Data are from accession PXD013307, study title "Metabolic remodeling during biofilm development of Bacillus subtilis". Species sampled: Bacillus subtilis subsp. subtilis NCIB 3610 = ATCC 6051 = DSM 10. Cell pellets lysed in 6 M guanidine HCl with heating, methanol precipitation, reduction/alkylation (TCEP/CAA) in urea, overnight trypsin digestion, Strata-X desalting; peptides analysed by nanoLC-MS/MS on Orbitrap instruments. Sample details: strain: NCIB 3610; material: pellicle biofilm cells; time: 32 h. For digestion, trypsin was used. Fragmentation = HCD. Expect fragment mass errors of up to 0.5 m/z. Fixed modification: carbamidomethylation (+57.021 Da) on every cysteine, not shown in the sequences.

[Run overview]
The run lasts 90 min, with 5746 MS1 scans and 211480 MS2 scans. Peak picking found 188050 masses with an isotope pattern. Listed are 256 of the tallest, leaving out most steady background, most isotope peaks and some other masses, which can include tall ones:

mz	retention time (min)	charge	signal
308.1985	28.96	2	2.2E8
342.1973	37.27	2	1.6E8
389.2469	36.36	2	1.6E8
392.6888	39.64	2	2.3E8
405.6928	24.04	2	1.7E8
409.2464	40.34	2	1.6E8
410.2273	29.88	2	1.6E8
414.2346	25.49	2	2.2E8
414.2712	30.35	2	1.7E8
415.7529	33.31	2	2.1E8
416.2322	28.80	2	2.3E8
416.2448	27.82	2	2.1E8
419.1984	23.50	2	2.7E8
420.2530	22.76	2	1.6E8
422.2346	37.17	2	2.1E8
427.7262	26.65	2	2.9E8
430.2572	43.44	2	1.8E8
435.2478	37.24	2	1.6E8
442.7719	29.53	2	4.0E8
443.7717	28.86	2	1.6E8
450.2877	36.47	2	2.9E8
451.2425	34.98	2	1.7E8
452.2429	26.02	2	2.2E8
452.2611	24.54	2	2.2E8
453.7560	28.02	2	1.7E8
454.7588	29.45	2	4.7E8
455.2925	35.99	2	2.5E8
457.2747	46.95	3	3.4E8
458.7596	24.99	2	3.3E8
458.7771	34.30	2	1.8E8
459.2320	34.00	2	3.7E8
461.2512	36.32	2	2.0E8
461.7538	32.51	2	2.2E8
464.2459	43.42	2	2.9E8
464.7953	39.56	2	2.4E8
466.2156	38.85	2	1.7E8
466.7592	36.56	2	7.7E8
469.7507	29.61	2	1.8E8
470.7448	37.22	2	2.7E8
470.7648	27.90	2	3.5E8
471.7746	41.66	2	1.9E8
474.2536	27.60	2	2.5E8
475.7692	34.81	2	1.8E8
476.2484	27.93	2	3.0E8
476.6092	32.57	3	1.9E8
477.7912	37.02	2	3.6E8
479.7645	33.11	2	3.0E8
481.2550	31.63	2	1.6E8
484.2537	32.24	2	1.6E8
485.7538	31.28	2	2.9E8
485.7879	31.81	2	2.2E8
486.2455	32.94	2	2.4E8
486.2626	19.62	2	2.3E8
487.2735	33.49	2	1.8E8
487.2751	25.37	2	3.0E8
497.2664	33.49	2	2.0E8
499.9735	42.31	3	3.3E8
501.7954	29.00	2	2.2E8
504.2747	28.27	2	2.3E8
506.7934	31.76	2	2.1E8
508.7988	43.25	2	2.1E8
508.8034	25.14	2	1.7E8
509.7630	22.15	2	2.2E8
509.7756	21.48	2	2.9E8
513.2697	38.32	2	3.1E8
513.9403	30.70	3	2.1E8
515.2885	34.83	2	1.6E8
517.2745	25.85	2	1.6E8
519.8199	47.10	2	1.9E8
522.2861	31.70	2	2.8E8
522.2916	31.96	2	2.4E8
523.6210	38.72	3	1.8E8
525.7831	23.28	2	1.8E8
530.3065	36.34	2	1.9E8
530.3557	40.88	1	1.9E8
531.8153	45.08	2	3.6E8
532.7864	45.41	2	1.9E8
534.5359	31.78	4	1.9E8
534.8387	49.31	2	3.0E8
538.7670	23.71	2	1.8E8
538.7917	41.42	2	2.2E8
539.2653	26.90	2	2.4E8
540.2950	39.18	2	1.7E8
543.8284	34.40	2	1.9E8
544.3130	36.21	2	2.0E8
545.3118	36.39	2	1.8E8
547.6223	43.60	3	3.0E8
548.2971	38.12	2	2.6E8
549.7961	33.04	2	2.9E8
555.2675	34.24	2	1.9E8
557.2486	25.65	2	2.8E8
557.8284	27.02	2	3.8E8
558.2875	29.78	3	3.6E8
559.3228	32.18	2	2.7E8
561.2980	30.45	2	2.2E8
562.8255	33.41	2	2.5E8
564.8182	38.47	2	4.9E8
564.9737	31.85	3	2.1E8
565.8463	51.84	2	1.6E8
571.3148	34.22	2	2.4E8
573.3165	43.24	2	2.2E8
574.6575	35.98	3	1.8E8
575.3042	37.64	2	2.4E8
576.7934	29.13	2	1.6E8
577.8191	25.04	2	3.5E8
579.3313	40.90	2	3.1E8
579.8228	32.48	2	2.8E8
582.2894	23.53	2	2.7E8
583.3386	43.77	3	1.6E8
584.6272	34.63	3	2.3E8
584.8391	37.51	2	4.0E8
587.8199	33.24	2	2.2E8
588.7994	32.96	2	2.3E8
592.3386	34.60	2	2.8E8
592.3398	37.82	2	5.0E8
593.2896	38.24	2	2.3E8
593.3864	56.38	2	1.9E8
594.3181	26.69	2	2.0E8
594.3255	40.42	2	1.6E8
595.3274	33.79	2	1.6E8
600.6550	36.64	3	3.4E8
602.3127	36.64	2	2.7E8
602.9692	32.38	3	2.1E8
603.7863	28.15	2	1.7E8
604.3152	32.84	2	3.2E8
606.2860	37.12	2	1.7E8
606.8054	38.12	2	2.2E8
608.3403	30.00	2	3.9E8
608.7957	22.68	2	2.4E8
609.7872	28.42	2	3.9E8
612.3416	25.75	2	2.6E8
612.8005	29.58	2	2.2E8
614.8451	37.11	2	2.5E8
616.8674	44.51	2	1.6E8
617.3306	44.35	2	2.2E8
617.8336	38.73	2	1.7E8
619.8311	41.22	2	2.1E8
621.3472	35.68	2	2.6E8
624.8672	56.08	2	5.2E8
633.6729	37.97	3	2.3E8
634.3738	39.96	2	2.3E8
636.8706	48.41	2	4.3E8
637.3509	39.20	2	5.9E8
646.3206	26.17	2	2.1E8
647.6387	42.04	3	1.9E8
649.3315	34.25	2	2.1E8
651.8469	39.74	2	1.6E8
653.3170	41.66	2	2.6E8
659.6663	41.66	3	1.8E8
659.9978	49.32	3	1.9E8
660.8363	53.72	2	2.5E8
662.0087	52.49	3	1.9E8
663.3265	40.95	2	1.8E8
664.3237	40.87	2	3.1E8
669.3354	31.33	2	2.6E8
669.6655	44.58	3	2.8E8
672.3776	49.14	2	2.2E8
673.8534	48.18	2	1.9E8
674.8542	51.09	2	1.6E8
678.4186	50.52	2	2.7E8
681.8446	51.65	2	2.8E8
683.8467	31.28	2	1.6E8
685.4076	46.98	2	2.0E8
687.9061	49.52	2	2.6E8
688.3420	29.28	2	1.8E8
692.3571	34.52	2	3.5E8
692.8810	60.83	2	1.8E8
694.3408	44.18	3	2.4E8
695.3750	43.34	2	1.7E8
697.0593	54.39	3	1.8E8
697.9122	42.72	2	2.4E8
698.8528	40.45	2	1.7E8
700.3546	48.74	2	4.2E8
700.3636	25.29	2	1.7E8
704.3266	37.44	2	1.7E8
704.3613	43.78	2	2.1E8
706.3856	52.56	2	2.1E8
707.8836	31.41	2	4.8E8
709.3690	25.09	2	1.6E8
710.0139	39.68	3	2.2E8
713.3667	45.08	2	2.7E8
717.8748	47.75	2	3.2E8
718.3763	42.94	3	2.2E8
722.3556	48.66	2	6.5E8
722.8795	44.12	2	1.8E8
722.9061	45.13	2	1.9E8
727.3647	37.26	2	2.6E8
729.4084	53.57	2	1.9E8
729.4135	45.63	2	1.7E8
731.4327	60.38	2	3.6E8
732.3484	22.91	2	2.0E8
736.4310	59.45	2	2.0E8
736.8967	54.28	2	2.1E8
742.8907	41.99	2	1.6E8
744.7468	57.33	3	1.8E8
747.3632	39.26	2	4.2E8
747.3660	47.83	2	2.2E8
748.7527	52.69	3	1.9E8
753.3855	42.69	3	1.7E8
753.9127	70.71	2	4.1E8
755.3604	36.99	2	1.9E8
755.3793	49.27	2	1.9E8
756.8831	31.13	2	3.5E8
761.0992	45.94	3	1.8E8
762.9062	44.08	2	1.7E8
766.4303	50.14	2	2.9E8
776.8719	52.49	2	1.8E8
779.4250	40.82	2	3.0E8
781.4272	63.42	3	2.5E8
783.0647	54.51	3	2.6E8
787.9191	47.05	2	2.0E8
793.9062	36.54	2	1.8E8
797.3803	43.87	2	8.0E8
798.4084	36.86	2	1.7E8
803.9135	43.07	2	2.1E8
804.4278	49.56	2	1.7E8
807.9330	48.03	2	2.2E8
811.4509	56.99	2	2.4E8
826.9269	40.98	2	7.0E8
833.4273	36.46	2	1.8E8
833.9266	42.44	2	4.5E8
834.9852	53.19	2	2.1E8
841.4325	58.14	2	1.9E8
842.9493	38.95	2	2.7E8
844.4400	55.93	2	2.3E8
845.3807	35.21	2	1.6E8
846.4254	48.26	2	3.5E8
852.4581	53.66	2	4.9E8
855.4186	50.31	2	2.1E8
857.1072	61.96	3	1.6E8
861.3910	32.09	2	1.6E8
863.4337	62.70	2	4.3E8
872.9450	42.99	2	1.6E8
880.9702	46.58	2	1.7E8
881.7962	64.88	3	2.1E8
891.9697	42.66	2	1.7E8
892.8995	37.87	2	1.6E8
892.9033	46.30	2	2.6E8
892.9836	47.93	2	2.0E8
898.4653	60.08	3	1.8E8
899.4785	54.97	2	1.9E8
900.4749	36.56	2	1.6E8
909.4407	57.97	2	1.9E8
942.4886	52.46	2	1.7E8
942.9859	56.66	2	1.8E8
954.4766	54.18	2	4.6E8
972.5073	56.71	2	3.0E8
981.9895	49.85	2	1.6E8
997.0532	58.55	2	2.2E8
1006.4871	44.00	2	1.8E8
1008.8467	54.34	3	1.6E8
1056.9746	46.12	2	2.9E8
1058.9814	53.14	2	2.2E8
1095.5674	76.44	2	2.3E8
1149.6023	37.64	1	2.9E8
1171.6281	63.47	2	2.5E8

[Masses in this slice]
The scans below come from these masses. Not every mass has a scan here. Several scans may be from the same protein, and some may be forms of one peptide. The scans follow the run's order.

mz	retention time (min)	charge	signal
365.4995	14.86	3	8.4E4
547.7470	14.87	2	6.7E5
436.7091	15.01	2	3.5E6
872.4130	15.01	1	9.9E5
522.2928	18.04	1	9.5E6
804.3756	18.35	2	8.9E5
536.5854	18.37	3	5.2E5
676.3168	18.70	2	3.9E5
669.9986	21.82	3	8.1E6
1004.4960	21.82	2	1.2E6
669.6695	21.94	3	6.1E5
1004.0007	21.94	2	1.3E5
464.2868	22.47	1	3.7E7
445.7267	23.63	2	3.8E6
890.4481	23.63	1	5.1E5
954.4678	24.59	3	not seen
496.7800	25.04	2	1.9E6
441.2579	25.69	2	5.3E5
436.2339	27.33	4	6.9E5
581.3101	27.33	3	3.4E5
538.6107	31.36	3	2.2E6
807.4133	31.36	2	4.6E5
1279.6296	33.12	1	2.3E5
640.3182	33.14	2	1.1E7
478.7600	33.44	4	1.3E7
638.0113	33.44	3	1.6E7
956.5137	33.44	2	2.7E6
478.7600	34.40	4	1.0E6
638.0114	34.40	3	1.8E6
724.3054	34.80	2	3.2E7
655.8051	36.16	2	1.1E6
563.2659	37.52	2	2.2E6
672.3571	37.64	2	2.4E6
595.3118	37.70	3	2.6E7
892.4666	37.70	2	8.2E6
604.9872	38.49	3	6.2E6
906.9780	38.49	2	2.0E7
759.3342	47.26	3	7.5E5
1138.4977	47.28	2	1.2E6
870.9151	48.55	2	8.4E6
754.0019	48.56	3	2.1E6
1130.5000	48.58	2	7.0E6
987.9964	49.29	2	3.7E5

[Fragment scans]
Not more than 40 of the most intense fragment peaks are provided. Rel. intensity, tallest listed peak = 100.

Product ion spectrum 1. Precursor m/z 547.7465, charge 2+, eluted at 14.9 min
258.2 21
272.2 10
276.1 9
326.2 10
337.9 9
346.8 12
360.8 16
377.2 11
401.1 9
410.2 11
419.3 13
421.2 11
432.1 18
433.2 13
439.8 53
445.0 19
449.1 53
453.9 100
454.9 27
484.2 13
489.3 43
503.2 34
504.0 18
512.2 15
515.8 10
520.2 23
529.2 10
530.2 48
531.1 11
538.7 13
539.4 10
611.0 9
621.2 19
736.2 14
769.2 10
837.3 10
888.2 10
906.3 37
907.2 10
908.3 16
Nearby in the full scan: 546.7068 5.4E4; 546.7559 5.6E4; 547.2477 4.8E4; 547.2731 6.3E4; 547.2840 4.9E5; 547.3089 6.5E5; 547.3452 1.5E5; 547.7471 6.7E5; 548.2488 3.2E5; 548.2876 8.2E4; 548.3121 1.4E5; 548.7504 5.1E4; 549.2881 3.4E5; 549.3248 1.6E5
Annotated peaks: y3 326.2, y5 484.2, y6 621.2, y7 736.2, y8 837.3, y8²⁺ 419.3, y9 908.3, b3 258.2, b6 611.0, b8 769.2, b9 906.3, b9²⁺ 453.9, b10²⁺ 503.2, b9-H2O 888.2, parent-H2O²⁺ 538.7, b9+i 907.2
Suggested sequence: GEATDHGTHVA
Chance of being right: 0.99

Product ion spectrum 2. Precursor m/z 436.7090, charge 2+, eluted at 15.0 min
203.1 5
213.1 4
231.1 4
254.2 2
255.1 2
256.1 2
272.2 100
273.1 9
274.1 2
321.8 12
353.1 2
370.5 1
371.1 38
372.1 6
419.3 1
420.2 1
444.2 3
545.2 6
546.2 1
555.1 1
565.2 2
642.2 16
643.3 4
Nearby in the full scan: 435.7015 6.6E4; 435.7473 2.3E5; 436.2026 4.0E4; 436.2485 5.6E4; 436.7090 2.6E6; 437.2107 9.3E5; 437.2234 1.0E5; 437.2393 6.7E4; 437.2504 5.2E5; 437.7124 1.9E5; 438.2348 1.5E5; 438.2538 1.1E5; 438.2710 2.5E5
Annotated peaks: y2 272.2, y4 444.2, y5 545.2, y6 642.2, y6²⁺ 321.8, b2 231.1, y2-NH3 255.1, b2-H2O 213.1, a2 203.1, y5+i 546.2, y6+i 643.3
Suggested sequence: ETPTGDPR
Chance of being right: 0.99

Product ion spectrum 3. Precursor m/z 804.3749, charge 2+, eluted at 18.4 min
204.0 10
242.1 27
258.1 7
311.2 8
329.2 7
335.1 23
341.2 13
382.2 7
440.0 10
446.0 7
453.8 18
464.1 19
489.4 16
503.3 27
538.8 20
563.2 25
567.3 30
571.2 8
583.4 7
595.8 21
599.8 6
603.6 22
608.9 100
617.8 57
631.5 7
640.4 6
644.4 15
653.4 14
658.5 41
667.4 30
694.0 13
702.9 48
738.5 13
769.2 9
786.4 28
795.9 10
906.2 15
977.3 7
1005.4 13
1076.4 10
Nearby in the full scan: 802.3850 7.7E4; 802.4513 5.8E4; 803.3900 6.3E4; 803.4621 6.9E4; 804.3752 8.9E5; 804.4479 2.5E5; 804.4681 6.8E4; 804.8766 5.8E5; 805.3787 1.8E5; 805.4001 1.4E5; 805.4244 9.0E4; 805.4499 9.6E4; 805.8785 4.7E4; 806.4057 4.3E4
Relative to scan 1, this peptide measures about 513.26 Da heavier. Shared peaks include scan 1's b8, b9, b9²⁺ and b10²⁺.
Annotated peaks: y2 204.0, b8 769.2, b9 906.2, b9²⁺ 453.8, b10 1005.4, b10²⁺ 503.3, b11 1076.4, b11²⁺ 538.8, b12²⁺ 567.3, b13²⁺ 617.8, b15²⁺ 702.9, b16²⁺ 738.5, b4-H2O 341.2, b13-H2O²⁺ 608.9, b14-H2O²⁺ 658.5, a5 446.0, a6 583.4, a7 640.4, a10 977.3
Suggested sequence: GEATDHGTHVAGTVAAN
Chance of being right: 0.99

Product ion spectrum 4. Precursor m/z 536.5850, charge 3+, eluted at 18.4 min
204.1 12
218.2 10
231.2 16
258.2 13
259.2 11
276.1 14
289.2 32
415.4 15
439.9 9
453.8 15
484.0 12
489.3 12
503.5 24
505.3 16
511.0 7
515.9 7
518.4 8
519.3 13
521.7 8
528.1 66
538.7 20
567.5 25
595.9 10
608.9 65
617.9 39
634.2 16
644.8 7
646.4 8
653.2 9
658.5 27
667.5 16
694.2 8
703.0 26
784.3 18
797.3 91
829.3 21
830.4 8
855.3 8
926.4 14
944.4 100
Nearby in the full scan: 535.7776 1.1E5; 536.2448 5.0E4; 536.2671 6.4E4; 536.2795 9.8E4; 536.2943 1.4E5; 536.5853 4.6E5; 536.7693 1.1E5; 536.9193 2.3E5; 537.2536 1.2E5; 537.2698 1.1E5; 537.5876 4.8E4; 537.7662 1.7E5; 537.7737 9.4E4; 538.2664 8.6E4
Same neutral mass as scan 3, at another charge and at about the same time. Recurring here: scan 3's b9²⁺, b10²⁺, b11²⁺, b12²⁺, b13²⁺, b15²⁺ and y2.
Annotated peaks: y2 204.1, b3 258.2, b9²⁺ 453.8, b10²⁺ 503.5, b11²⁺ 538.7, b12²⁺ 567.5, b13²⁺ 617.9, b14²⁺ 667.5, b15²⁺ 703.0, b13-H2O²⁺ 608.9, b14-H2O²⁺ 658.5
Suggested sequence: GEATDHGTHVAGTVAAN
Chance of being right: 0.99

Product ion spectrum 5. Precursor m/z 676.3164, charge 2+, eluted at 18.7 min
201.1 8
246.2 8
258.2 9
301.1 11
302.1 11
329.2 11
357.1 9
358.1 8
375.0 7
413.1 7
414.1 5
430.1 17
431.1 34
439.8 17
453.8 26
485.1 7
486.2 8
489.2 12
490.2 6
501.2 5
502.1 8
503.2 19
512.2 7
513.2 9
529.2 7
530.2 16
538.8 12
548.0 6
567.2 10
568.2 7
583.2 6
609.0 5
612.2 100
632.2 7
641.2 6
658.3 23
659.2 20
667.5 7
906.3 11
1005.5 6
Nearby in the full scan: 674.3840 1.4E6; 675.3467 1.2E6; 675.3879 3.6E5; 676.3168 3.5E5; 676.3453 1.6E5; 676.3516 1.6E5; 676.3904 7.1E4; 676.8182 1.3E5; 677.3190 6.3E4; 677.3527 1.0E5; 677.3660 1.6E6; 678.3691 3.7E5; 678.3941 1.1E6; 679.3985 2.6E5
Relative to scan 4, the neutral mass is about 256.11 Da lighter. Recurring here: that scan's b3, b9²⁺, b10²⁺ and b12²⁺.
Annotated peaks: y9²⁺ 439.8, y11²⁺ 548.0, b3 258.2, b9 906.3, b9²⁺ 453.8, b10 1005.5, b10²⁺ 503.2, b12²⁺ 567.2, y2-H2O 201.1, y4-H2O 329.2, y9-H2O²⁺ 431.1, b11²⁺ or y11-H2O²⁺ 538.8
Suggested sequence: GEATDHGTHVAGTV
Chance of being right: 0.98

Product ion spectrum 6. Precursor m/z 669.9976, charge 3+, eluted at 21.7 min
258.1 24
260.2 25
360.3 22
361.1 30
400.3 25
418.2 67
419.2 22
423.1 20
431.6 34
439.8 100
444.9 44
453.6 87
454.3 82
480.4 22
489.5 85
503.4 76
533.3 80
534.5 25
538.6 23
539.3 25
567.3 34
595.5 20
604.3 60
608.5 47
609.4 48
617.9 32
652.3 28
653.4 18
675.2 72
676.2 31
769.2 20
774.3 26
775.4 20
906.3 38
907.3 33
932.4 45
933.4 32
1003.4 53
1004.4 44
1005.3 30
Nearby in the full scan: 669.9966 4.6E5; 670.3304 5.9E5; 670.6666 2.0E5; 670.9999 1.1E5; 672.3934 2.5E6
Against scan 3, this peptide measures about 400.24 Da heavier. Recurring here: that scan's b8, b9, b9²⁺, b10²⁺, b11²⁺, b12²⁺ and b13²⁺. Shifted by that mass: that scan's y2 to 604.3 (y6 here).
Annotated peaks: y2 260.2, y3 361.1, y4 418.2, y5 533.3, y6 604.3, y7 675.2, y8 774.3, y10 932.4, y11 1003.4, b3 258.1, b8 769.2, b9 906.3, b9²⁺ 453.6, b10²⁺ 503.4, b11²⁺ 538.6, b12²⁺ 567.3, b13²⁺ 617.9, y4-H2O 400.3, y4+i 419.2, y7+i 676.2, y10+i 933.4
Suggested sequence: GEATDHGTHVAGTVAAN(deam)GTIK
Chance of being right: 0.98

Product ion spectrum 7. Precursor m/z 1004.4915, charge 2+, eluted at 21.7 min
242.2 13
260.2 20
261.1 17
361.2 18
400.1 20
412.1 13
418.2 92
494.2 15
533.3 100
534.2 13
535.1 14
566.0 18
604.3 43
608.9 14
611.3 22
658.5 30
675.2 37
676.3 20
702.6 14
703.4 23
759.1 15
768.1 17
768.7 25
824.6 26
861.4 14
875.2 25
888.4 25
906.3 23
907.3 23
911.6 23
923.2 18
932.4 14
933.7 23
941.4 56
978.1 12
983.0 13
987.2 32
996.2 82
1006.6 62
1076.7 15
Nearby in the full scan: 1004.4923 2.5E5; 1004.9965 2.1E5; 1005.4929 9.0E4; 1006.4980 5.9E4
The same neutral mass as scan 6, in a different charge state and at about the same time. Shared peaks include that scan's b9, y2, y3, y4, y5, y6, y7 and y10.
Annotated peaks: y2 260.2, y3 361.2, y4 418.2, y5 533.3, y6 604.3, y7 675.2, y10 932.4, y16²⁺ 768.1, y19²⁺ 911.6, b6 611.3, b9 906.3, y2-H2O 242.2, y16-H2O²⁺ 759.1, b9-H2O 888.4, y5+i 534.2, y7+i 676.3
Suggested sequence: GEATDHGTHVAGTVAAN(deam)GTIK
Chance of being right: 0.99

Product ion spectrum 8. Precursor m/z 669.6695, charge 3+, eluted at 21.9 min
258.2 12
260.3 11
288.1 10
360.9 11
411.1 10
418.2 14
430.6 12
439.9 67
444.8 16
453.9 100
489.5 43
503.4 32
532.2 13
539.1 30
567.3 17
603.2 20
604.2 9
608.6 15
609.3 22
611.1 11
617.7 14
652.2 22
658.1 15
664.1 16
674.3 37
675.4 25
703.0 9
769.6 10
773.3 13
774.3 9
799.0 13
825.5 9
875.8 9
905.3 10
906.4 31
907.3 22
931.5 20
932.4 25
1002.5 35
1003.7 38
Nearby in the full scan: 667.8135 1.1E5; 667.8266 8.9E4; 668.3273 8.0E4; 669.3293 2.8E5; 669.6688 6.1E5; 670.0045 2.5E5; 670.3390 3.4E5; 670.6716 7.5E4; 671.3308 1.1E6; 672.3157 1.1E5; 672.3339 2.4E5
Compared with scan 7, the neutral mass is about 0.98 Da lighter. Recurring here: that scan's b6, b9 and y4.
Annotated peaks: y4 418.2, y5 532.2, y6 603.2, y7 674.3, y8 773.3, y10 931.5, y11 1002.5, y18²⁺ 875.8, b3 258.2, b6 611.1, b9 906.4, b9²⁺ 453.9, b10²⁺ 503.4, b12²⁺ 567.3, b13²⁺ 617.7, b15²⁺ 703.0, y6+i 604.2, b9+i 907.3
Suggested sequence: GEATDHGTHVAGTVAANGTIK
Chance of being right: 0.99

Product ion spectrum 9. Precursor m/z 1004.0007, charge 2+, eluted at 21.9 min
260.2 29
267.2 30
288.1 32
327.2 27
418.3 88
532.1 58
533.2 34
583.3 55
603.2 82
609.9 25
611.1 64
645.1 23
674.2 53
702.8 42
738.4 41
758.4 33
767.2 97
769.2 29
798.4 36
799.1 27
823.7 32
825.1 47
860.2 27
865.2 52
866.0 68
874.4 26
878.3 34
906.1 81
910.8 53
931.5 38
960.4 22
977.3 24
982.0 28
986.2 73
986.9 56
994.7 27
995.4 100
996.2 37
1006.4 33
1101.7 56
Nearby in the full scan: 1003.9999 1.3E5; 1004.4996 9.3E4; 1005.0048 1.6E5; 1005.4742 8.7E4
The same neutral mass as scan 8, at another charge and at about the same time. Recurring here: scan 8's b6, b9, b15²⁺, y4, y5, y6, y7 and y10.
Annotated peaks: y2 260.2, y4 418.3, y5 532.1, y6 603.2, y7 674.2, y9 874.4, y10 931.5, y12 1101.7, y16²⁺ 767.2, y17²⁺ 825.1, y19²⁺ 910.8, b6 611.1, b8 769.2, b9 906.1, b15²⁺ 702.8, b16²⁺ 738.4, a10 977.3, parent-H2O²⁺ 994.7
Suggested sequence: GEATDHGTHVAGTVAANGTIK
Chance of being right: 0.98

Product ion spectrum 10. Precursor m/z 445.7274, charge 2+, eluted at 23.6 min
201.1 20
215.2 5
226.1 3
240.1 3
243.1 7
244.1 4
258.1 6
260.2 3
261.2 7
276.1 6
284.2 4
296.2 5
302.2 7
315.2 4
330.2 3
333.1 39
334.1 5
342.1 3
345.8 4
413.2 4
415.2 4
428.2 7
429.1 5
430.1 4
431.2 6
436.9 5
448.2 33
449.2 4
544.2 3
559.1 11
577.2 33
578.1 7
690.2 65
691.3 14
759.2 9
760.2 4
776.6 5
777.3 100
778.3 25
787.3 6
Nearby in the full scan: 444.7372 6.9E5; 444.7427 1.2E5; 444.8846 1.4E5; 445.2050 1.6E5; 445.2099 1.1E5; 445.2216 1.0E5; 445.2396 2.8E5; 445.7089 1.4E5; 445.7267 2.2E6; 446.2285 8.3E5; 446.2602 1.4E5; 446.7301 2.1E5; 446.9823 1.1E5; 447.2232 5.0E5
Annotated peaks: y2 276.1, y3 333.1, y4 448.2, y5 577.2, y6 690.2, y7 777.3, b2 201.1, y2-H2O 258.1, y3-H2O 315.2, y4-NH3 431.2, y5-H2O 559.1, b3-H2O 296.2, a4 415.2, y4+i 449.2, y5+i 578.1, y6+i 691.3, y7+i 778.3
Suggested sequence: LSLEDGEK
Chance of being right: 0.99

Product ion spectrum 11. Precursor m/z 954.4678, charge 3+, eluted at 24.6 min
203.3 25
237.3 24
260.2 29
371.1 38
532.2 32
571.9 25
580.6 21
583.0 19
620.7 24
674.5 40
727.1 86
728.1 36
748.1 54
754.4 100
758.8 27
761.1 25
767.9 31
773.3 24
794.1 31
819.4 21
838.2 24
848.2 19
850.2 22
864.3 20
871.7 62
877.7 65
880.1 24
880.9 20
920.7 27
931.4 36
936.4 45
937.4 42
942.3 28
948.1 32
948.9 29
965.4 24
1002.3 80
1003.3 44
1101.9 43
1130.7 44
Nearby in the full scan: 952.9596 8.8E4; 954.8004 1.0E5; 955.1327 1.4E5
Annotated peaks: y2 260.2, y5 532.2, y7 674.5, y8 773.3, y10 931.4, y11 1002.3, y12 1101.9, y23²⁺ 1130.7, y23³⁺ 754.4, y27³⁺ 877.7, b15²⁺ 761.1, b17²⁺ 880.1, b18³⁺ 620.7, b19²⁺ 965.4, a2 203.3, y16-NH3²⁺ or y16-H2O²⁺ 758.8, parent-H2O³⁺ 948.1, y11+i 1003.3
Suggested sequence: ETPTGDPRGEATDHGTHVAGTVAANGTIK as its M+1 isotope
Chance of being right: 0.90

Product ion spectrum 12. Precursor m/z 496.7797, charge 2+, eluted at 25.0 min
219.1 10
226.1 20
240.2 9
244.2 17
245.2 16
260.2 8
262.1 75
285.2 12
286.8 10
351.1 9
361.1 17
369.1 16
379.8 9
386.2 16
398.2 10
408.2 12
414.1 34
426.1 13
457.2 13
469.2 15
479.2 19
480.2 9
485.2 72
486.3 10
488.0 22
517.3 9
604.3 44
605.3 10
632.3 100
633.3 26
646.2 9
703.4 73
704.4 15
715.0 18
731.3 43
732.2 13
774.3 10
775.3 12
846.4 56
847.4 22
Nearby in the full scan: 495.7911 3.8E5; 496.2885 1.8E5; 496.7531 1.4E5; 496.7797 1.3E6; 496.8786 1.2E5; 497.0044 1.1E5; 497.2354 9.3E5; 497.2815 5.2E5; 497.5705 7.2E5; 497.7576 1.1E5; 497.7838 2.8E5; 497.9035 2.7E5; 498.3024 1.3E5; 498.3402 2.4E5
Annotated peaks: y2 262.1, y3 361.1, b4 414.1, b5 485.2, b6 632.3, b7 731.3, b8 846.4, a4 386.2, parent-H2O²⁺ 488.0, b5+i 486.3, b6+i 633.3, b7+i 732.2, b8+i 847.4
Suggested sequence: RGSIAFVDK
Chance of being right: 0.99

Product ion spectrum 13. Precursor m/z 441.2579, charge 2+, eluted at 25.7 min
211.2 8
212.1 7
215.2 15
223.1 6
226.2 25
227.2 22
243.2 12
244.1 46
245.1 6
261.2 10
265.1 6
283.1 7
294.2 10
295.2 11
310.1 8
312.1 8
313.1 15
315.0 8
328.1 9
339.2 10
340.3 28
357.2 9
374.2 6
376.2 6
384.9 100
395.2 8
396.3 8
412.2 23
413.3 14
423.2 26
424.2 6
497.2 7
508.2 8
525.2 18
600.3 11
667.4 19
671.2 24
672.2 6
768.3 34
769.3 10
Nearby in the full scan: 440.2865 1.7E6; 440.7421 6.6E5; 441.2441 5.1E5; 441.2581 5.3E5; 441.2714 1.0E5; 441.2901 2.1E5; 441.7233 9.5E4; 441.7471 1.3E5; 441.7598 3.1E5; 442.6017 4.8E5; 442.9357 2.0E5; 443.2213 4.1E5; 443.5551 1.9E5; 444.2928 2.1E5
Annotated peaks: y2 244.1, y3 357.2, y5 600.3, y6 671.2, y7 768.3, y7²⁺ 384.9, b2 211.2, b4 396.3, b5 525.2, y3-H2O 339.2, b3-NH3 265.1, b5-NH3 508.2, a5 497.2, y6+i 672.2, y7+i 769.3
Suggested sequence: LPANEIPK
Chance of being right: 0.99

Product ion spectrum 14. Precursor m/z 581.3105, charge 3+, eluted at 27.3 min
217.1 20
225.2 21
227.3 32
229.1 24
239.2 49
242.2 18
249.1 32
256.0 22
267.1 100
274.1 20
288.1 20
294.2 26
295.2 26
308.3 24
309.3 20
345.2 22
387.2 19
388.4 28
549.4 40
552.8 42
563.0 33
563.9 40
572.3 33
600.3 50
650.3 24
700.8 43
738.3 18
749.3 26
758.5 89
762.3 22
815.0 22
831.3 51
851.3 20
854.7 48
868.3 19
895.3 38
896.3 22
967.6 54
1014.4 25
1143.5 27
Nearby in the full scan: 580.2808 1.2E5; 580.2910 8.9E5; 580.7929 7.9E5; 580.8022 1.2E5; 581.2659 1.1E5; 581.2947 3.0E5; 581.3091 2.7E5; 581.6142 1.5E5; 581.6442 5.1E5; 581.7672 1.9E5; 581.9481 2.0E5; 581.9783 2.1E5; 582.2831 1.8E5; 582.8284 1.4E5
Annotated peaks: y3 388.4, y5 600.3, y7 851.3, y8 1014.4, y9 1143.5, y9²⁺ 572.3, y11²⁺ 650.3, y12²⁺ 700.8, y13²⁺ 758.5, y14²⁺ 815.0, b2 227.3, y13-H2O²⁺ 749.3
Suggested sequence: IIDTGVEYNHPDLKK
Chance of being right: 0.99

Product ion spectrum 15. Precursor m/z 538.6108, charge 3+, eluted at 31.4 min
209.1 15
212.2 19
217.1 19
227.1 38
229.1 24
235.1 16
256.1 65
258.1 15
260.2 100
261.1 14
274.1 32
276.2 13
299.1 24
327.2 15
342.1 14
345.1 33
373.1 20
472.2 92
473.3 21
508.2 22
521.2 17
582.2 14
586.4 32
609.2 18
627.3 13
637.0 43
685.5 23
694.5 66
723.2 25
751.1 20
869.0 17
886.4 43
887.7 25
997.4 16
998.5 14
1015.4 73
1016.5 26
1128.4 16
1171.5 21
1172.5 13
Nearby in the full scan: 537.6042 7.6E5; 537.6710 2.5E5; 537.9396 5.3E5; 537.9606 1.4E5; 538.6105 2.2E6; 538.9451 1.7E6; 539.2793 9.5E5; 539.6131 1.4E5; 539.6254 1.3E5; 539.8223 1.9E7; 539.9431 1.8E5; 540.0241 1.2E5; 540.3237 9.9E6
Against scan 14, this peptide measures about 128.10 Da lighter. The peaks in common include that scan's b2. Shifted by that mass: scan 14's y3 to 260.2 (y2 here), y5 to 472.2 (y4 here), y7 to 723.2 (y6 here), y8 to 886.4 (y7 here), y9 to 1015.4 (y8 here).
Annotated peaks: y2 260.2, y4 472.2, y5 609.2, y6 723.2, y7 886.4, y8 1015.4, y8²⁺ 508.2, y10 1171.5, y10²⁺ 586.4, y11²⁺ 637.0, y12²⁺ 694.5, y13²⁺ 751.1, b2 227.1, b3 342.1, y8-H2O 997.4, b2-H2O 209.1, y4+i 473.3, y8+i 1016.5, y10+i 1172.5
Suggested sequence: IIDTGVEYNHPDLK
Chance of being right: 0.99

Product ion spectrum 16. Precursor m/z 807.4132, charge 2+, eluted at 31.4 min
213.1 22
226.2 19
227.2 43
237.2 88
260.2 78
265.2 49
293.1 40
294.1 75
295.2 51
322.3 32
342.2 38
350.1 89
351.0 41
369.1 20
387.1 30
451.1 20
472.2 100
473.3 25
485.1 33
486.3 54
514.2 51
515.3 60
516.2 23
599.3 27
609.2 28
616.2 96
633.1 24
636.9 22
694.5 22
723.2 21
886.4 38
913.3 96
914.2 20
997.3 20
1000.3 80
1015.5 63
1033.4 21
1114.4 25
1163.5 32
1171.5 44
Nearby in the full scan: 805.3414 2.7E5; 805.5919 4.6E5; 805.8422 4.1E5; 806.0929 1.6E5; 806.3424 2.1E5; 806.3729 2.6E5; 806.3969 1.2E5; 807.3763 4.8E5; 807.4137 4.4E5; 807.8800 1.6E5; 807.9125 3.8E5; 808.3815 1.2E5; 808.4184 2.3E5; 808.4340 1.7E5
The same neutral mass as scan 15, at another charge and at about the same time. The peaks in common include that scan's y4, y5, y6, y7, y8, y10, y11²⁺ and y12²⁺.
Annotated peaks: y2 260.2, y4 472.2, y5 609.2, y6 723.2, y7 886.4, y8 1015.5, y9 1114.4, y10 1171.5, y11²⁺ 636.9, y12²⁺ 694.5, b2 227.2, b3 342.2, b6 599.3, y4+i 473.3
Suggested sequence: IIDTGVEYNHPDLK
Chance of being right: 0.99

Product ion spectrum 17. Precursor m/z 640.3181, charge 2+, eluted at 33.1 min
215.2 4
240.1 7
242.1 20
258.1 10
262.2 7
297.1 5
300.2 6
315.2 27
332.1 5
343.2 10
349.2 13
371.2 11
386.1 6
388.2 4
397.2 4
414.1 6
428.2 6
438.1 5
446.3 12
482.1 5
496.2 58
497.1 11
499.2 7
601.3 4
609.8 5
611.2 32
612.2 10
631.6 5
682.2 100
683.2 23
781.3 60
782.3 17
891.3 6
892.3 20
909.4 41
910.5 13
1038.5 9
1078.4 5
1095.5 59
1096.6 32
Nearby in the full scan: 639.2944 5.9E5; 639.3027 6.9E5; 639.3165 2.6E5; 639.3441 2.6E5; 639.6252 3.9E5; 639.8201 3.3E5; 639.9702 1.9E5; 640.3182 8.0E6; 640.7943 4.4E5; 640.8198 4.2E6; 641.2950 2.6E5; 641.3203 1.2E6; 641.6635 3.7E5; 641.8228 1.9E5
Annotated peaks: y2 262.2, y3 349.2, y4 496.2, y5 611.2, y6 682.2, y7 781.3, y8 909.4, y9 1038.5, y10 1095.5, b3 242.1, b4 371.2, b5 499.2, y3-NH3 332.1, y8-H2O 891.3, y8-NH3 892.3, y8-H2O²⁺ 446.3, y10-NH3 1078.4, b5-NH3 482.1, a4 343.2, y4+i 497.1, y5+i 612.2, y6+i 683.2, y7+i 782.3, y8+i 910.5, y10+i 1096.6
Suggested sequence: ALGEQVADFSSR
Chance of being right: 0.99

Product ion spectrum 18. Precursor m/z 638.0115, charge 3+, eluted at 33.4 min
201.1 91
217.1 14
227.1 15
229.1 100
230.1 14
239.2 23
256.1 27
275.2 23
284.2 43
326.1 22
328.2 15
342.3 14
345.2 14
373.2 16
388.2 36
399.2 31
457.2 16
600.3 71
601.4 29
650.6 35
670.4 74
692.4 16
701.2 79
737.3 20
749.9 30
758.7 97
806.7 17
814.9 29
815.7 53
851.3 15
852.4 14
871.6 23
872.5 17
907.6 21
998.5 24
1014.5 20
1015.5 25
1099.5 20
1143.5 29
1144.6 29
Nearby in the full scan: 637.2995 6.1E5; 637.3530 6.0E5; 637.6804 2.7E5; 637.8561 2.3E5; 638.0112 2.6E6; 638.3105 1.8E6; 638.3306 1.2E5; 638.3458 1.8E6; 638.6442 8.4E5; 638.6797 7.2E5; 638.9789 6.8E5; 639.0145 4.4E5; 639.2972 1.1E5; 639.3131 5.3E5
Relative to scan 14, this peptide measures about 170.10 Da heavier. Shared peaks include that scan's y5, y7, y8, y9, y11²⁺, y12²⁺, y13²⁺ and y14²⁺.
Annotated peaks: y2 275.2, y3 388.2, y5 600.3, y6 737.3, y7 851.3, y8 1014.5, y9 1143.5, y11²⁺ 650.6, y12²⁺ 701.2, y13²⁺ 758.7, y14²⁺ 814.9, y15²⁺ 871.6, b3 284.2, b7 670.4, a3 256.1, y5+i 601.4
Suggested sequence: VAIIDTGVEYNHPDLKK
Chance of being right: 0.99

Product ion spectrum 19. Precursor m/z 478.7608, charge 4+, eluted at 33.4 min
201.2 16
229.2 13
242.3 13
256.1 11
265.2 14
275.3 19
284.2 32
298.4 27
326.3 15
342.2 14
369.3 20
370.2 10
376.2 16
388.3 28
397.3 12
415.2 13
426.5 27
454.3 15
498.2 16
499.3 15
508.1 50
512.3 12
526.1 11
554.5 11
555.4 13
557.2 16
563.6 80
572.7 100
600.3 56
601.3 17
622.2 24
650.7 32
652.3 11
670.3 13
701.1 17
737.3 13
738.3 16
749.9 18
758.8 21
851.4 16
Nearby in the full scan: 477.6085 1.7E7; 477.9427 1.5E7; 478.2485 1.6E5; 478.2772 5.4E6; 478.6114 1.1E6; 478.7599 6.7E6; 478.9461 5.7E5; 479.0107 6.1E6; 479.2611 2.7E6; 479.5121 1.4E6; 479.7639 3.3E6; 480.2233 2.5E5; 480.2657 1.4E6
Same neutral mass as scan 18, at another charge and at about the same time. Recurring here: scan 18's y2, y3, y5, y6, y7, y11²⁺, y12²⁺ and y13²⁺.
Annotated peaks: y2 275.3, y3 388.3, y5 600.3, y6 737.3, y7 851.4, y7²⁺ 426.5, y8²⁺ 508.1, y9²⁺ 572.7, y10²⁺ 622.2, y10³⁺ 415.2, y11²⁺ 650.7, y12²⁺ 701.1, y13²⁺ 758.8, b3 284.2, b4 397.3, b5 512.3, b7 670.3, b7-H2O 652.3, a3 256.1, y6²⁺ or a4 369.3, y5+i 601.3
Suggested sequence: VAIIDTGVEYNHPDLKK
Chance of being right: 0.99

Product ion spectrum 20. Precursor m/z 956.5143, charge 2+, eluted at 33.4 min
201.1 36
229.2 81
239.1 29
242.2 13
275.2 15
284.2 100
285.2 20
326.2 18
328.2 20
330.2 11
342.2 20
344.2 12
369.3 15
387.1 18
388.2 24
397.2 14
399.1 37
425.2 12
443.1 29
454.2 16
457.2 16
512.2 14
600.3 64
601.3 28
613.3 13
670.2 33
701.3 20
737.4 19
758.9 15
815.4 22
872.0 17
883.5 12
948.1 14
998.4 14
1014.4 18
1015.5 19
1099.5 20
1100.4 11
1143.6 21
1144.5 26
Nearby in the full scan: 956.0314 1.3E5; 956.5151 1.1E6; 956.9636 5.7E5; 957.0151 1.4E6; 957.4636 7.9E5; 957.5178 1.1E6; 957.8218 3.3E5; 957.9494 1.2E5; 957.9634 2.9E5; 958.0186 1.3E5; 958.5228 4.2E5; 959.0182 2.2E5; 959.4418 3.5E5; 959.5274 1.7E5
The same neutral mass as scan 19, at another charge and at about the same time. The peaks in common include that scan's b3, b4, b5, b7, y2, y3, y5 and y6.
Annotated peaks: y2 275.2, y3 388.2, y5 600.3, y6 737.4, y8 1014.4, y9 1143.6, b3 284.2, b4 397.2, b5 512.2, b6 613.3, b7 670.2, b16²⁺ 883.5, a4 369.3, y5+i 601.3
Suggested sequence: VAIIDTGVEYNHPDLKK
Chance of being right: 0.99

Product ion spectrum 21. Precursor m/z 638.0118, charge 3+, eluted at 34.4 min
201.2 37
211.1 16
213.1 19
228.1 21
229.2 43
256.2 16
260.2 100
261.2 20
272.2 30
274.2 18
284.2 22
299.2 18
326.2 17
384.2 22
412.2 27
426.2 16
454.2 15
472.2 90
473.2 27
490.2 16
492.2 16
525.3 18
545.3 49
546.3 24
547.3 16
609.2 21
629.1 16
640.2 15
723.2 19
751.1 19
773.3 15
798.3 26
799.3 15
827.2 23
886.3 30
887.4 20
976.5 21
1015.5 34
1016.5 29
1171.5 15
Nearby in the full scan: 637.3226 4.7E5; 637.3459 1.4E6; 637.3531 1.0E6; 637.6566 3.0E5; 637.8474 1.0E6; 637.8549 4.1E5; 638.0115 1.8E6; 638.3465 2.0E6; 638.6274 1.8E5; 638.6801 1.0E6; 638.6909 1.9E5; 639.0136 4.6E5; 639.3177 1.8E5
Relative to scan 16, the neutral mass is about 298.20 Da heavier. Recurring here: that scan's y2, y4, y5, y6, y7, y8 and y10. Moved by the same mass: that scan's b2 to 525.3 (b5 here), b3 to 640.2 (b6 here).
Annotated peaks: y2 260.2, y4 472.2, y5 609.2, y6 723.2, y7 886.3, y8 1015.5, y10 1171.5, y13²⁺ 751.1, b2 228.1, b3 299.2, b4 412.2, b5 525.3, b6 640.2, b8 798.3, b15²⁺ 827.2, y4-H2O 454.2, b2-NH3 211.1, a4 384.2, y4+i 473.2, b8+i 799.3, y7+i 887.4
Suggested sequence: KVAIIDTGVEYNHPDLK
Chance of being right: 0.99

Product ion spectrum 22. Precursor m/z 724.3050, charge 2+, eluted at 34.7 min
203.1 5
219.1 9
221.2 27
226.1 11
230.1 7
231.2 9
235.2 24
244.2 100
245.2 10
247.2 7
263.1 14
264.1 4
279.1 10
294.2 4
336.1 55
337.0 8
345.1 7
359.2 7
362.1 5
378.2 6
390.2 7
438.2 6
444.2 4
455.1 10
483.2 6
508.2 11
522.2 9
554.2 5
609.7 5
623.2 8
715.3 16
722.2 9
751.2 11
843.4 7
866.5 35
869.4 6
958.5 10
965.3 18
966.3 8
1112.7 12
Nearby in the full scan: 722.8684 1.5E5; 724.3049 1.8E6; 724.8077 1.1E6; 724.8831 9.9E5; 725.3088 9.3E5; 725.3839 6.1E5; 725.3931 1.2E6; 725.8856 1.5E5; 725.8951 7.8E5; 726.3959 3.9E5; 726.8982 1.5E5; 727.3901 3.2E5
Annotated peaks: y2 244.2, y3 359.2, y4 522.2, y6 751.2, y7 866.5, y8 965.3, y9 1112.7, b2 221.2, b3 336.1, b4 483.2, y2-H2O 226.1, b2-H2O 203.1, a4 455.1, a5 554.2, parent-H2O²⁺ 715.3, y8+i 966.3
Suggested sequence: GYDFVDNDYDPK
Chance of being right: 0.99

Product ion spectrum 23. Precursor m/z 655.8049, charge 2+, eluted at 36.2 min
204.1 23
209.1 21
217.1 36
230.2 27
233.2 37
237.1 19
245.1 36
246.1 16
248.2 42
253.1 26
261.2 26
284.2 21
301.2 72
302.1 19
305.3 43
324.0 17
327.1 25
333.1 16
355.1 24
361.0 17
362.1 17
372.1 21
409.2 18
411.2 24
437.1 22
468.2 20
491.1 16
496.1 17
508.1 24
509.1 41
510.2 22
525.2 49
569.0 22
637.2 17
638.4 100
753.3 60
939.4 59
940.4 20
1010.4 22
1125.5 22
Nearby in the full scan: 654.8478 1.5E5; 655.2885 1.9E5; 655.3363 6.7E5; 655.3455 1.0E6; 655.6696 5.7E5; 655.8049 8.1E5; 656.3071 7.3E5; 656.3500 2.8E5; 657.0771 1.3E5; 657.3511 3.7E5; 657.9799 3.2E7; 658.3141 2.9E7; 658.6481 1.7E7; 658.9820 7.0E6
Annotated peaks: y2 204.1, y3 305.3, y4 468.2, y5 525.2, y6 638.4, y7 753.3, y8 939.4, y9 1010.4, y10 1125.5, b3 301.2, b4 372.1, b3-NH3 284.2, b4-NH3 355.1, y8+i 940.4
Suggested sequence: ANDAWDLGYTGK
Chance of being right: 0.99

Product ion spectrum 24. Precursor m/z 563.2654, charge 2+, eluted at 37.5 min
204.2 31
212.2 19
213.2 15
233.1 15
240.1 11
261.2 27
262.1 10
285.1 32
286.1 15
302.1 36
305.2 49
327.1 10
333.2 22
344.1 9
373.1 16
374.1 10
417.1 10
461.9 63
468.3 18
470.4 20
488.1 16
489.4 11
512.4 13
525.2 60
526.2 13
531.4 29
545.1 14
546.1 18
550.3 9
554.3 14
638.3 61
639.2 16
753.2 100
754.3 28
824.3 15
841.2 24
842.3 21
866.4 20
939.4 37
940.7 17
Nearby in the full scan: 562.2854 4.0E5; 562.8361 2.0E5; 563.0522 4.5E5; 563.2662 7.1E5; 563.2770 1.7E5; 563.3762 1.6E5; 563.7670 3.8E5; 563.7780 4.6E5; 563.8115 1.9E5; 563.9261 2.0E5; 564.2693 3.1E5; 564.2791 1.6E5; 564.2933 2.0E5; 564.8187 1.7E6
Relative to scan 23, the neutral mass is about 185.08 Da lighter. Shared peaks include that scan's y2, y3, y4, y5, y6, y7 and y8.
Annotated peaks: y2 204.2, y3 305.2, y4 468.3, y5 525.2, y6 638.3, y7 753.2, y8 939.4, y8²⁺ 470.4, b3 373.1, b4 488.1, parent-H2O²⁺ 554.3, y5+i 526.2, y6+i 639.2, y7+i 754.3
Suggested sequence: DAWDLGYTGK
Chance of being right: 0.99

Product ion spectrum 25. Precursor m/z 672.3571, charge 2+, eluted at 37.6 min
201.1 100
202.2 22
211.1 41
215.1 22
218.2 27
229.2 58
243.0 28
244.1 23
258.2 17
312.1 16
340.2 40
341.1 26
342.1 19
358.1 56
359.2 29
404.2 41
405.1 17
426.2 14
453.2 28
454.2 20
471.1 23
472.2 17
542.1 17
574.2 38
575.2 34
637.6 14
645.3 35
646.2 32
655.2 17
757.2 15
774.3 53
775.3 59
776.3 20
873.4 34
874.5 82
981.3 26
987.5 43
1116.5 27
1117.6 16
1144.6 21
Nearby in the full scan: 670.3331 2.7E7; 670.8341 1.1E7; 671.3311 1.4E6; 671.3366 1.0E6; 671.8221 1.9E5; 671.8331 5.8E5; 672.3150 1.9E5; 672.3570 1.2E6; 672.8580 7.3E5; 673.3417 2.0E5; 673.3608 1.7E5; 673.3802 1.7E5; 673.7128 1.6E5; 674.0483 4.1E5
Annotated peaks: y2 218.2, y4 404.2, y6 574.2, y7 645.3, y8 774.3, y9 873.4, b2 229.2, b3 358.1, b4 471.1, y8-NH3 757.2, b2-H2O 211.1, b4-H2O 453.2, a2 201.1
Suggested sequence: EVELVEAGIGEAK
Chance of being right: 0.99

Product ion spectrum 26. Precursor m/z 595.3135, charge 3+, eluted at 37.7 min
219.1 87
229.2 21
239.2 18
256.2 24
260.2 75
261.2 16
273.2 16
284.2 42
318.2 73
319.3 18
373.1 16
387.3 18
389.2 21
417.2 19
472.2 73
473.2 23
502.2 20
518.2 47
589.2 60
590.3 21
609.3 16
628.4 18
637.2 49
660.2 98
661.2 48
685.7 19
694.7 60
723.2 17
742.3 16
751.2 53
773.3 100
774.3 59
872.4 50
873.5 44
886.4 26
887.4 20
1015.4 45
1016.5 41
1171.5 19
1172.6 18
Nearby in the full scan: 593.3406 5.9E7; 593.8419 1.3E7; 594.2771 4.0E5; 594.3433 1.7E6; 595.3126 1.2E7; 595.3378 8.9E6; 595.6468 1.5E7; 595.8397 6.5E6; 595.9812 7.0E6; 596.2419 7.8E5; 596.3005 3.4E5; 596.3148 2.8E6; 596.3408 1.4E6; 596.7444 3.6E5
Against scan 18, this peptide measures about 128.09 Da lighter. The peaks in common include scan 18's b3. Shifted by that mass: that scan's y3 to 260.2 (y2 here), y5 to 472.2 (y4 here), y6 to 609.3 (y5 here), y7 to 723.2 (y6 here), y8 to 886.4 (y7 here).
Annotated peaks: y2 260.2, y4 472.2, y5 609.3, y6 723.2, y7 886.4, y8 1015.4, y10 1171.5, y11²⁺ 637.2, y12²⁺ 694.7, y13²⁺ 751.2, b3 284.2, a3 256.2, y13-NH3²⁺ or y13-H2O²⁺ 742.3, parent-H2O³⁺ 589.2, y4+i 473.2
Suggested sequence: VAIIDTGVEYNHPDLK
Chance of being right: 0.99

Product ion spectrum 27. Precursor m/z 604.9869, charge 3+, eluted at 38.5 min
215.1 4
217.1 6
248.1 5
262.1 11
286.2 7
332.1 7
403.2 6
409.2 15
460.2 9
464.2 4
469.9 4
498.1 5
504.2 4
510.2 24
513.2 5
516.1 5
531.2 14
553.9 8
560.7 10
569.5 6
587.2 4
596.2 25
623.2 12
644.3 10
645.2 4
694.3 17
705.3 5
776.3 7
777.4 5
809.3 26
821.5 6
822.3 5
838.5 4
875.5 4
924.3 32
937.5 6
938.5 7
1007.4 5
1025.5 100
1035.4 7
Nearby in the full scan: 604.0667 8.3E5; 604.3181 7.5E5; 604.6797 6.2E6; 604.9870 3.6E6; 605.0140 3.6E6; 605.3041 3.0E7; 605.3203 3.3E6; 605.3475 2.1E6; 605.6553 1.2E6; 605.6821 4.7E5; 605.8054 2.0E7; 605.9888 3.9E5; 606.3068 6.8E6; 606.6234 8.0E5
Annotated peaks: y3 403.2, y4 460.2, y5 531.2, y6 644.3, y12²⁺ 623.2, y2-H2O 286.2, y5-H2O 513.2, b10-H2O 809.3, b11-H2O 938.5, y6+i 645.2
Suggested sequence: VLGPGGSGTTENVIAGVER
Chance of being right: 0.90

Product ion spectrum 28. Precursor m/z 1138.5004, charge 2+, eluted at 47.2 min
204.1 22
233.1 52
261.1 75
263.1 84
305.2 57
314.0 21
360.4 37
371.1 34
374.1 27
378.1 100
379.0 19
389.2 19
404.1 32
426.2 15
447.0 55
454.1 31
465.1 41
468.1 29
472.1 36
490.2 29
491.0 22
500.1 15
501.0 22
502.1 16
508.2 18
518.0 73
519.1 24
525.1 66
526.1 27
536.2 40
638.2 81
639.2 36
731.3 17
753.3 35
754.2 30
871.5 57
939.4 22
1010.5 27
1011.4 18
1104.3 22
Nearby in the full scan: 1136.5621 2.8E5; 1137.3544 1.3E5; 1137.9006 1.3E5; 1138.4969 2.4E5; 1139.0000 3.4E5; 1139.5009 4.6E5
Relative to scan 23, the neutral mass is about 965.39 Da heavier. The peaks in common include that scan's y2, y3, y4, y5, y6, y7, y8 and y9.
Annotated peaks: y2 204.1, y3 305.2, y4 468.1, y5 525.1, y6 638.2, y7 753.3, y8 939.4, y9 1010.5, b2 263.1, b3 378.1, b4 465.1, b5 536.2, b4-H2O 447.0, b5-H2O 518.0, a5 or y5-NH3 508.2, b3+i 379.0, b5-H2O+i 519.1, y5+i 526.1, y6+i 639.2, y9+i 1011.4
Suggested sequence: M(ox)DDSAPYIGANDAWDLGYTGK
Chance of being right: 0.99

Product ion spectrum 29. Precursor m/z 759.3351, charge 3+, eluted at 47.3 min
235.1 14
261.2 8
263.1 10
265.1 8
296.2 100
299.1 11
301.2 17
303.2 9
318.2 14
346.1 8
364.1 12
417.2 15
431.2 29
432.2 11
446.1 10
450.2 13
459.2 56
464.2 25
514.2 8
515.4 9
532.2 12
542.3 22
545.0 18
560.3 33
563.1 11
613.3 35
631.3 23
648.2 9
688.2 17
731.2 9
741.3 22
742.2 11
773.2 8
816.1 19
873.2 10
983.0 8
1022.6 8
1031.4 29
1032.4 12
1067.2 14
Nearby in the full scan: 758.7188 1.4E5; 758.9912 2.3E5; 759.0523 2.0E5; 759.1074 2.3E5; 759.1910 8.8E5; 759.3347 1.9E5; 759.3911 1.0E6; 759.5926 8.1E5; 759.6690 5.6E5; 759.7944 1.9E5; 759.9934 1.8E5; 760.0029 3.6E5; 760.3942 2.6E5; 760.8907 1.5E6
Annotated peaks: y10²⁺ 563.1, y14²⁺ 741.3, b2 263.1, y4-H2O 450.2, a2 235.1
Suggested sequence: M(ox)DDSAPYIGANDAWDLGYTGK
Chance of being right: 0.60

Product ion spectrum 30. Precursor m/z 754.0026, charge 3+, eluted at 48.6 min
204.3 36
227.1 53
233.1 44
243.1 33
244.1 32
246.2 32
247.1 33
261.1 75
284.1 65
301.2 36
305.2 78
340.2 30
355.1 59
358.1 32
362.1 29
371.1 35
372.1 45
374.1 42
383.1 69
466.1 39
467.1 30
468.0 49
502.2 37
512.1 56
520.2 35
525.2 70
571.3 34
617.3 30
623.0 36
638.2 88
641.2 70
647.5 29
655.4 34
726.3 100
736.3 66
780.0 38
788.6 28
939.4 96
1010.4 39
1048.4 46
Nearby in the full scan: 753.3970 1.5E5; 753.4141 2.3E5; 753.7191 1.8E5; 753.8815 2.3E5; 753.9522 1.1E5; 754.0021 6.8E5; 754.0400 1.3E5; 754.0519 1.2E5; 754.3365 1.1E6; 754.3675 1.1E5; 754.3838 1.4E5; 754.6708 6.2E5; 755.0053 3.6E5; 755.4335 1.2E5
Relative to scan 28, the neutral mass is about 16.00 Da lighter. Shared peaks include that scan's y2, y3, y4, y5, y6, y8 and y9. Moved by the same mass: scan 28's b2 to 247.1, b3 to 362.1, b5 to 520.2.
Annotated peaks: y2 204.3, y3 305.2, y4 468.0, y5 525.2, y6 638.2, y8 939.4, y9 1010.4, b2 247.1, b3 362.1, b5 520.2, b6 617.3, b7 780.0
Suggested sequence: MDDSAPYIGANDAWDLGYTGK
Chance of being right: 0.99

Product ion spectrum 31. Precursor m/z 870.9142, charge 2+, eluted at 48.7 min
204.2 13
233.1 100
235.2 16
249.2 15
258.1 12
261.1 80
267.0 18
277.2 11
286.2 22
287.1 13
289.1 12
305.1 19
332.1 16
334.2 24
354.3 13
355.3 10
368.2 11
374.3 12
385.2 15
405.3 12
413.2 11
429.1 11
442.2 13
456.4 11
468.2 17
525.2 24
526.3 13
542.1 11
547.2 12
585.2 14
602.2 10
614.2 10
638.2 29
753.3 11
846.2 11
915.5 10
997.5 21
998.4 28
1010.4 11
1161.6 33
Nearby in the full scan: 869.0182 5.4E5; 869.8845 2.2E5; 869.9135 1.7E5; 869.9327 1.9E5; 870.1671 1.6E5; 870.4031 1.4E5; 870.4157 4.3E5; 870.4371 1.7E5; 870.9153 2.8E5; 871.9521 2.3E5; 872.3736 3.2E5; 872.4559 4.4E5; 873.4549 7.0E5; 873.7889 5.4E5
Relative to scan 23, this peptide measures about 430.22 Da heavier. The peaks in common include that scan's y2, y3, y4, y5, y6, y7 and y9.
Annotated peaks: y2 204.2, y3 305.1, y4 468.2, y5 525.2, y6 638.2, y7 753.3, y9 1010.4, b2 261.1, b3 374.3, b4-H2O 413.2, a2 233.1
Suggested sequence: PYIGANDAWDLGYTGK
Chance of being right: 0.99

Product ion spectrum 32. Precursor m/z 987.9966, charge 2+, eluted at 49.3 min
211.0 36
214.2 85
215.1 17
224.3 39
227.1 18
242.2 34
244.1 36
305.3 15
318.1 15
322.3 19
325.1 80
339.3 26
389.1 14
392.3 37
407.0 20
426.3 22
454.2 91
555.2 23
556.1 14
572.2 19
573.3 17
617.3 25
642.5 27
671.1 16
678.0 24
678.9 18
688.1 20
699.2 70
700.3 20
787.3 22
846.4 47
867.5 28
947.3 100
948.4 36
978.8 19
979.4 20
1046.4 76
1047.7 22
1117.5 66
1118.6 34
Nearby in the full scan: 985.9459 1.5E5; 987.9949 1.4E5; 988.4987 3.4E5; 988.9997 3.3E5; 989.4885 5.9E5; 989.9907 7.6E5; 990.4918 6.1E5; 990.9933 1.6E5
Annotated peaks: y3 305.3, y4 392.3, y5 555.2, y6 642.5, y7 699.2, y8 846.4, y9 947.3, y10 1046.4, y11 1117.5, y16²⁺ 867.5, b2 242.2, b3 339.3, b2-H2O 224.3, b3-NH3 322.3, a2 214.2, parent-H2O²⁺ 978.8, y7+i 700.3, y9+i 948.4, y11+i 1118.6
Suggested sequence: QLPLNEYAVTFGSYSSAK
Chance of being right: 0.99

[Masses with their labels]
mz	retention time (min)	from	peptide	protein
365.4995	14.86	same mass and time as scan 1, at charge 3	GEATDHGTHVA	vpr
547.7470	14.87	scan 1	GEATDHGTHVA	vpr
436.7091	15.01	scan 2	ETPTGDPR	vpr
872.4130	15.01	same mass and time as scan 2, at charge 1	ETPTGDPR	vpr
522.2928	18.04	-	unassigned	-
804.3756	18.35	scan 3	GEATDHGTHVAGTVAAN	vpr
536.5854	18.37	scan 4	GEATDHGTHVAGTVAAN	vpr
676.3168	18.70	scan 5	GEATDHGTHVAGTV	vpr
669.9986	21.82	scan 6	GEATDHGTHVAGTVAAN(deam)GTIK	vpr
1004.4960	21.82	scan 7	GEATDHGTHVAGTVAAN(deam)GTIK	vpr
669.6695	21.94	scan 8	GEATDHGTHVAGTVAANGTIK	vpr
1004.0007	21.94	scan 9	GEATDHGTHVAGTVAANGTIK	vpr
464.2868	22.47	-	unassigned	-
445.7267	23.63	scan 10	LSLEDGEK	vpr
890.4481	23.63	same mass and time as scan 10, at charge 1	LSLEDGEK	vpr
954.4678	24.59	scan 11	ETPTGDPRGEATDHGTHVAGTVAANGTIK as its M+1 isotope	vpr
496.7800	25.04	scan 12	RGSIAFVDK	vpr
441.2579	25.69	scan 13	LPANEIPK	vpr
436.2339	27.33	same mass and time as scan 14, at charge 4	IIDTGVEYNHPDLKK	vpr
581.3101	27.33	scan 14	IIDTGVEYNHPDLKK	vpr
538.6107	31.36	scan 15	IIDTGVEYNHPDLK	vpr
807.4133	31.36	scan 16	IIDTGVEYNHPDLK	vpr
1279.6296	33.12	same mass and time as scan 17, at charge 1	ALGEQVADFSSR	vpr
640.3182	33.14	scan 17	ALGEQVADFSSR	vpr
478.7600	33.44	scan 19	VAIIDTGVEYNHPDLKK	vpr
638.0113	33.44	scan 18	VAIIDTGVEYNHPDLKK	vpr
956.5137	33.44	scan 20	VAIIDTGVEYNHPDLKK	vpr
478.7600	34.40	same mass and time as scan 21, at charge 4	KVAIIDTGVEYNHPDLK	vpr
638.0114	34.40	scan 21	KVAIIDTGVEYNHPDLK	vpr
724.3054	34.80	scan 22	GYDFVDNDYDPK	vpr
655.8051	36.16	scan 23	ANDAWDLGYTGK	vpr
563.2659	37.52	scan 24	DAWDLGYTGK	vpr
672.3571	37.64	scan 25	EVELVEAGIGEAK	vpr
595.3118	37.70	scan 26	VAIIDTGVEYNHPDLK	vpr
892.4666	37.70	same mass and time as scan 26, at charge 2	VAIIDTGVEYNHPDLK	vpr
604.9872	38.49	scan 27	VLGPGGSGTTENVIAGVER	vpr
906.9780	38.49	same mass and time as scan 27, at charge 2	VLGPGGSGTTENVIAGVER	vpr
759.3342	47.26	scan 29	M(ox)DDSAPYIGANDAWDLGYTGK (uncertain)	vpr, if the peptide is right
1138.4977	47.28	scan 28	M(ox)DDSAPYIGANDAWDLGYTGK	vpr
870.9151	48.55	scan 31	PYIGANDAWDLGYTGK	vpr
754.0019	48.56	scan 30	MDDSAPYIGANDAWDLGYTGK	vpr
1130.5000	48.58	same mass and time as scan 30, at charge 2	MDDSAPYIGANDAWDLGYTGK	vpr
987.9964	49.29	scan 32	QLPLNEYAVTFGSYSSAK	vpr

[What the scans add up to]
- Scans 1, 2, 3, 4, 5, 6, 7, 8, 9, 10, 11, 12, 13, 14, 15, 16, 17, 18, 19, 20, 21, 22, 23, 24, 25, 26, 27, 28, 30, 31 and 32: 23 peptides of Minor extracellular protease Vpr (vpr, P29141). These scans cover residues 117-124, 161-181, 184-201, 208-248, 261-279, 347-364, 381-393, 409-417, 453-460 and 481-492 of its 806 residues. Scan 29 may belong here too.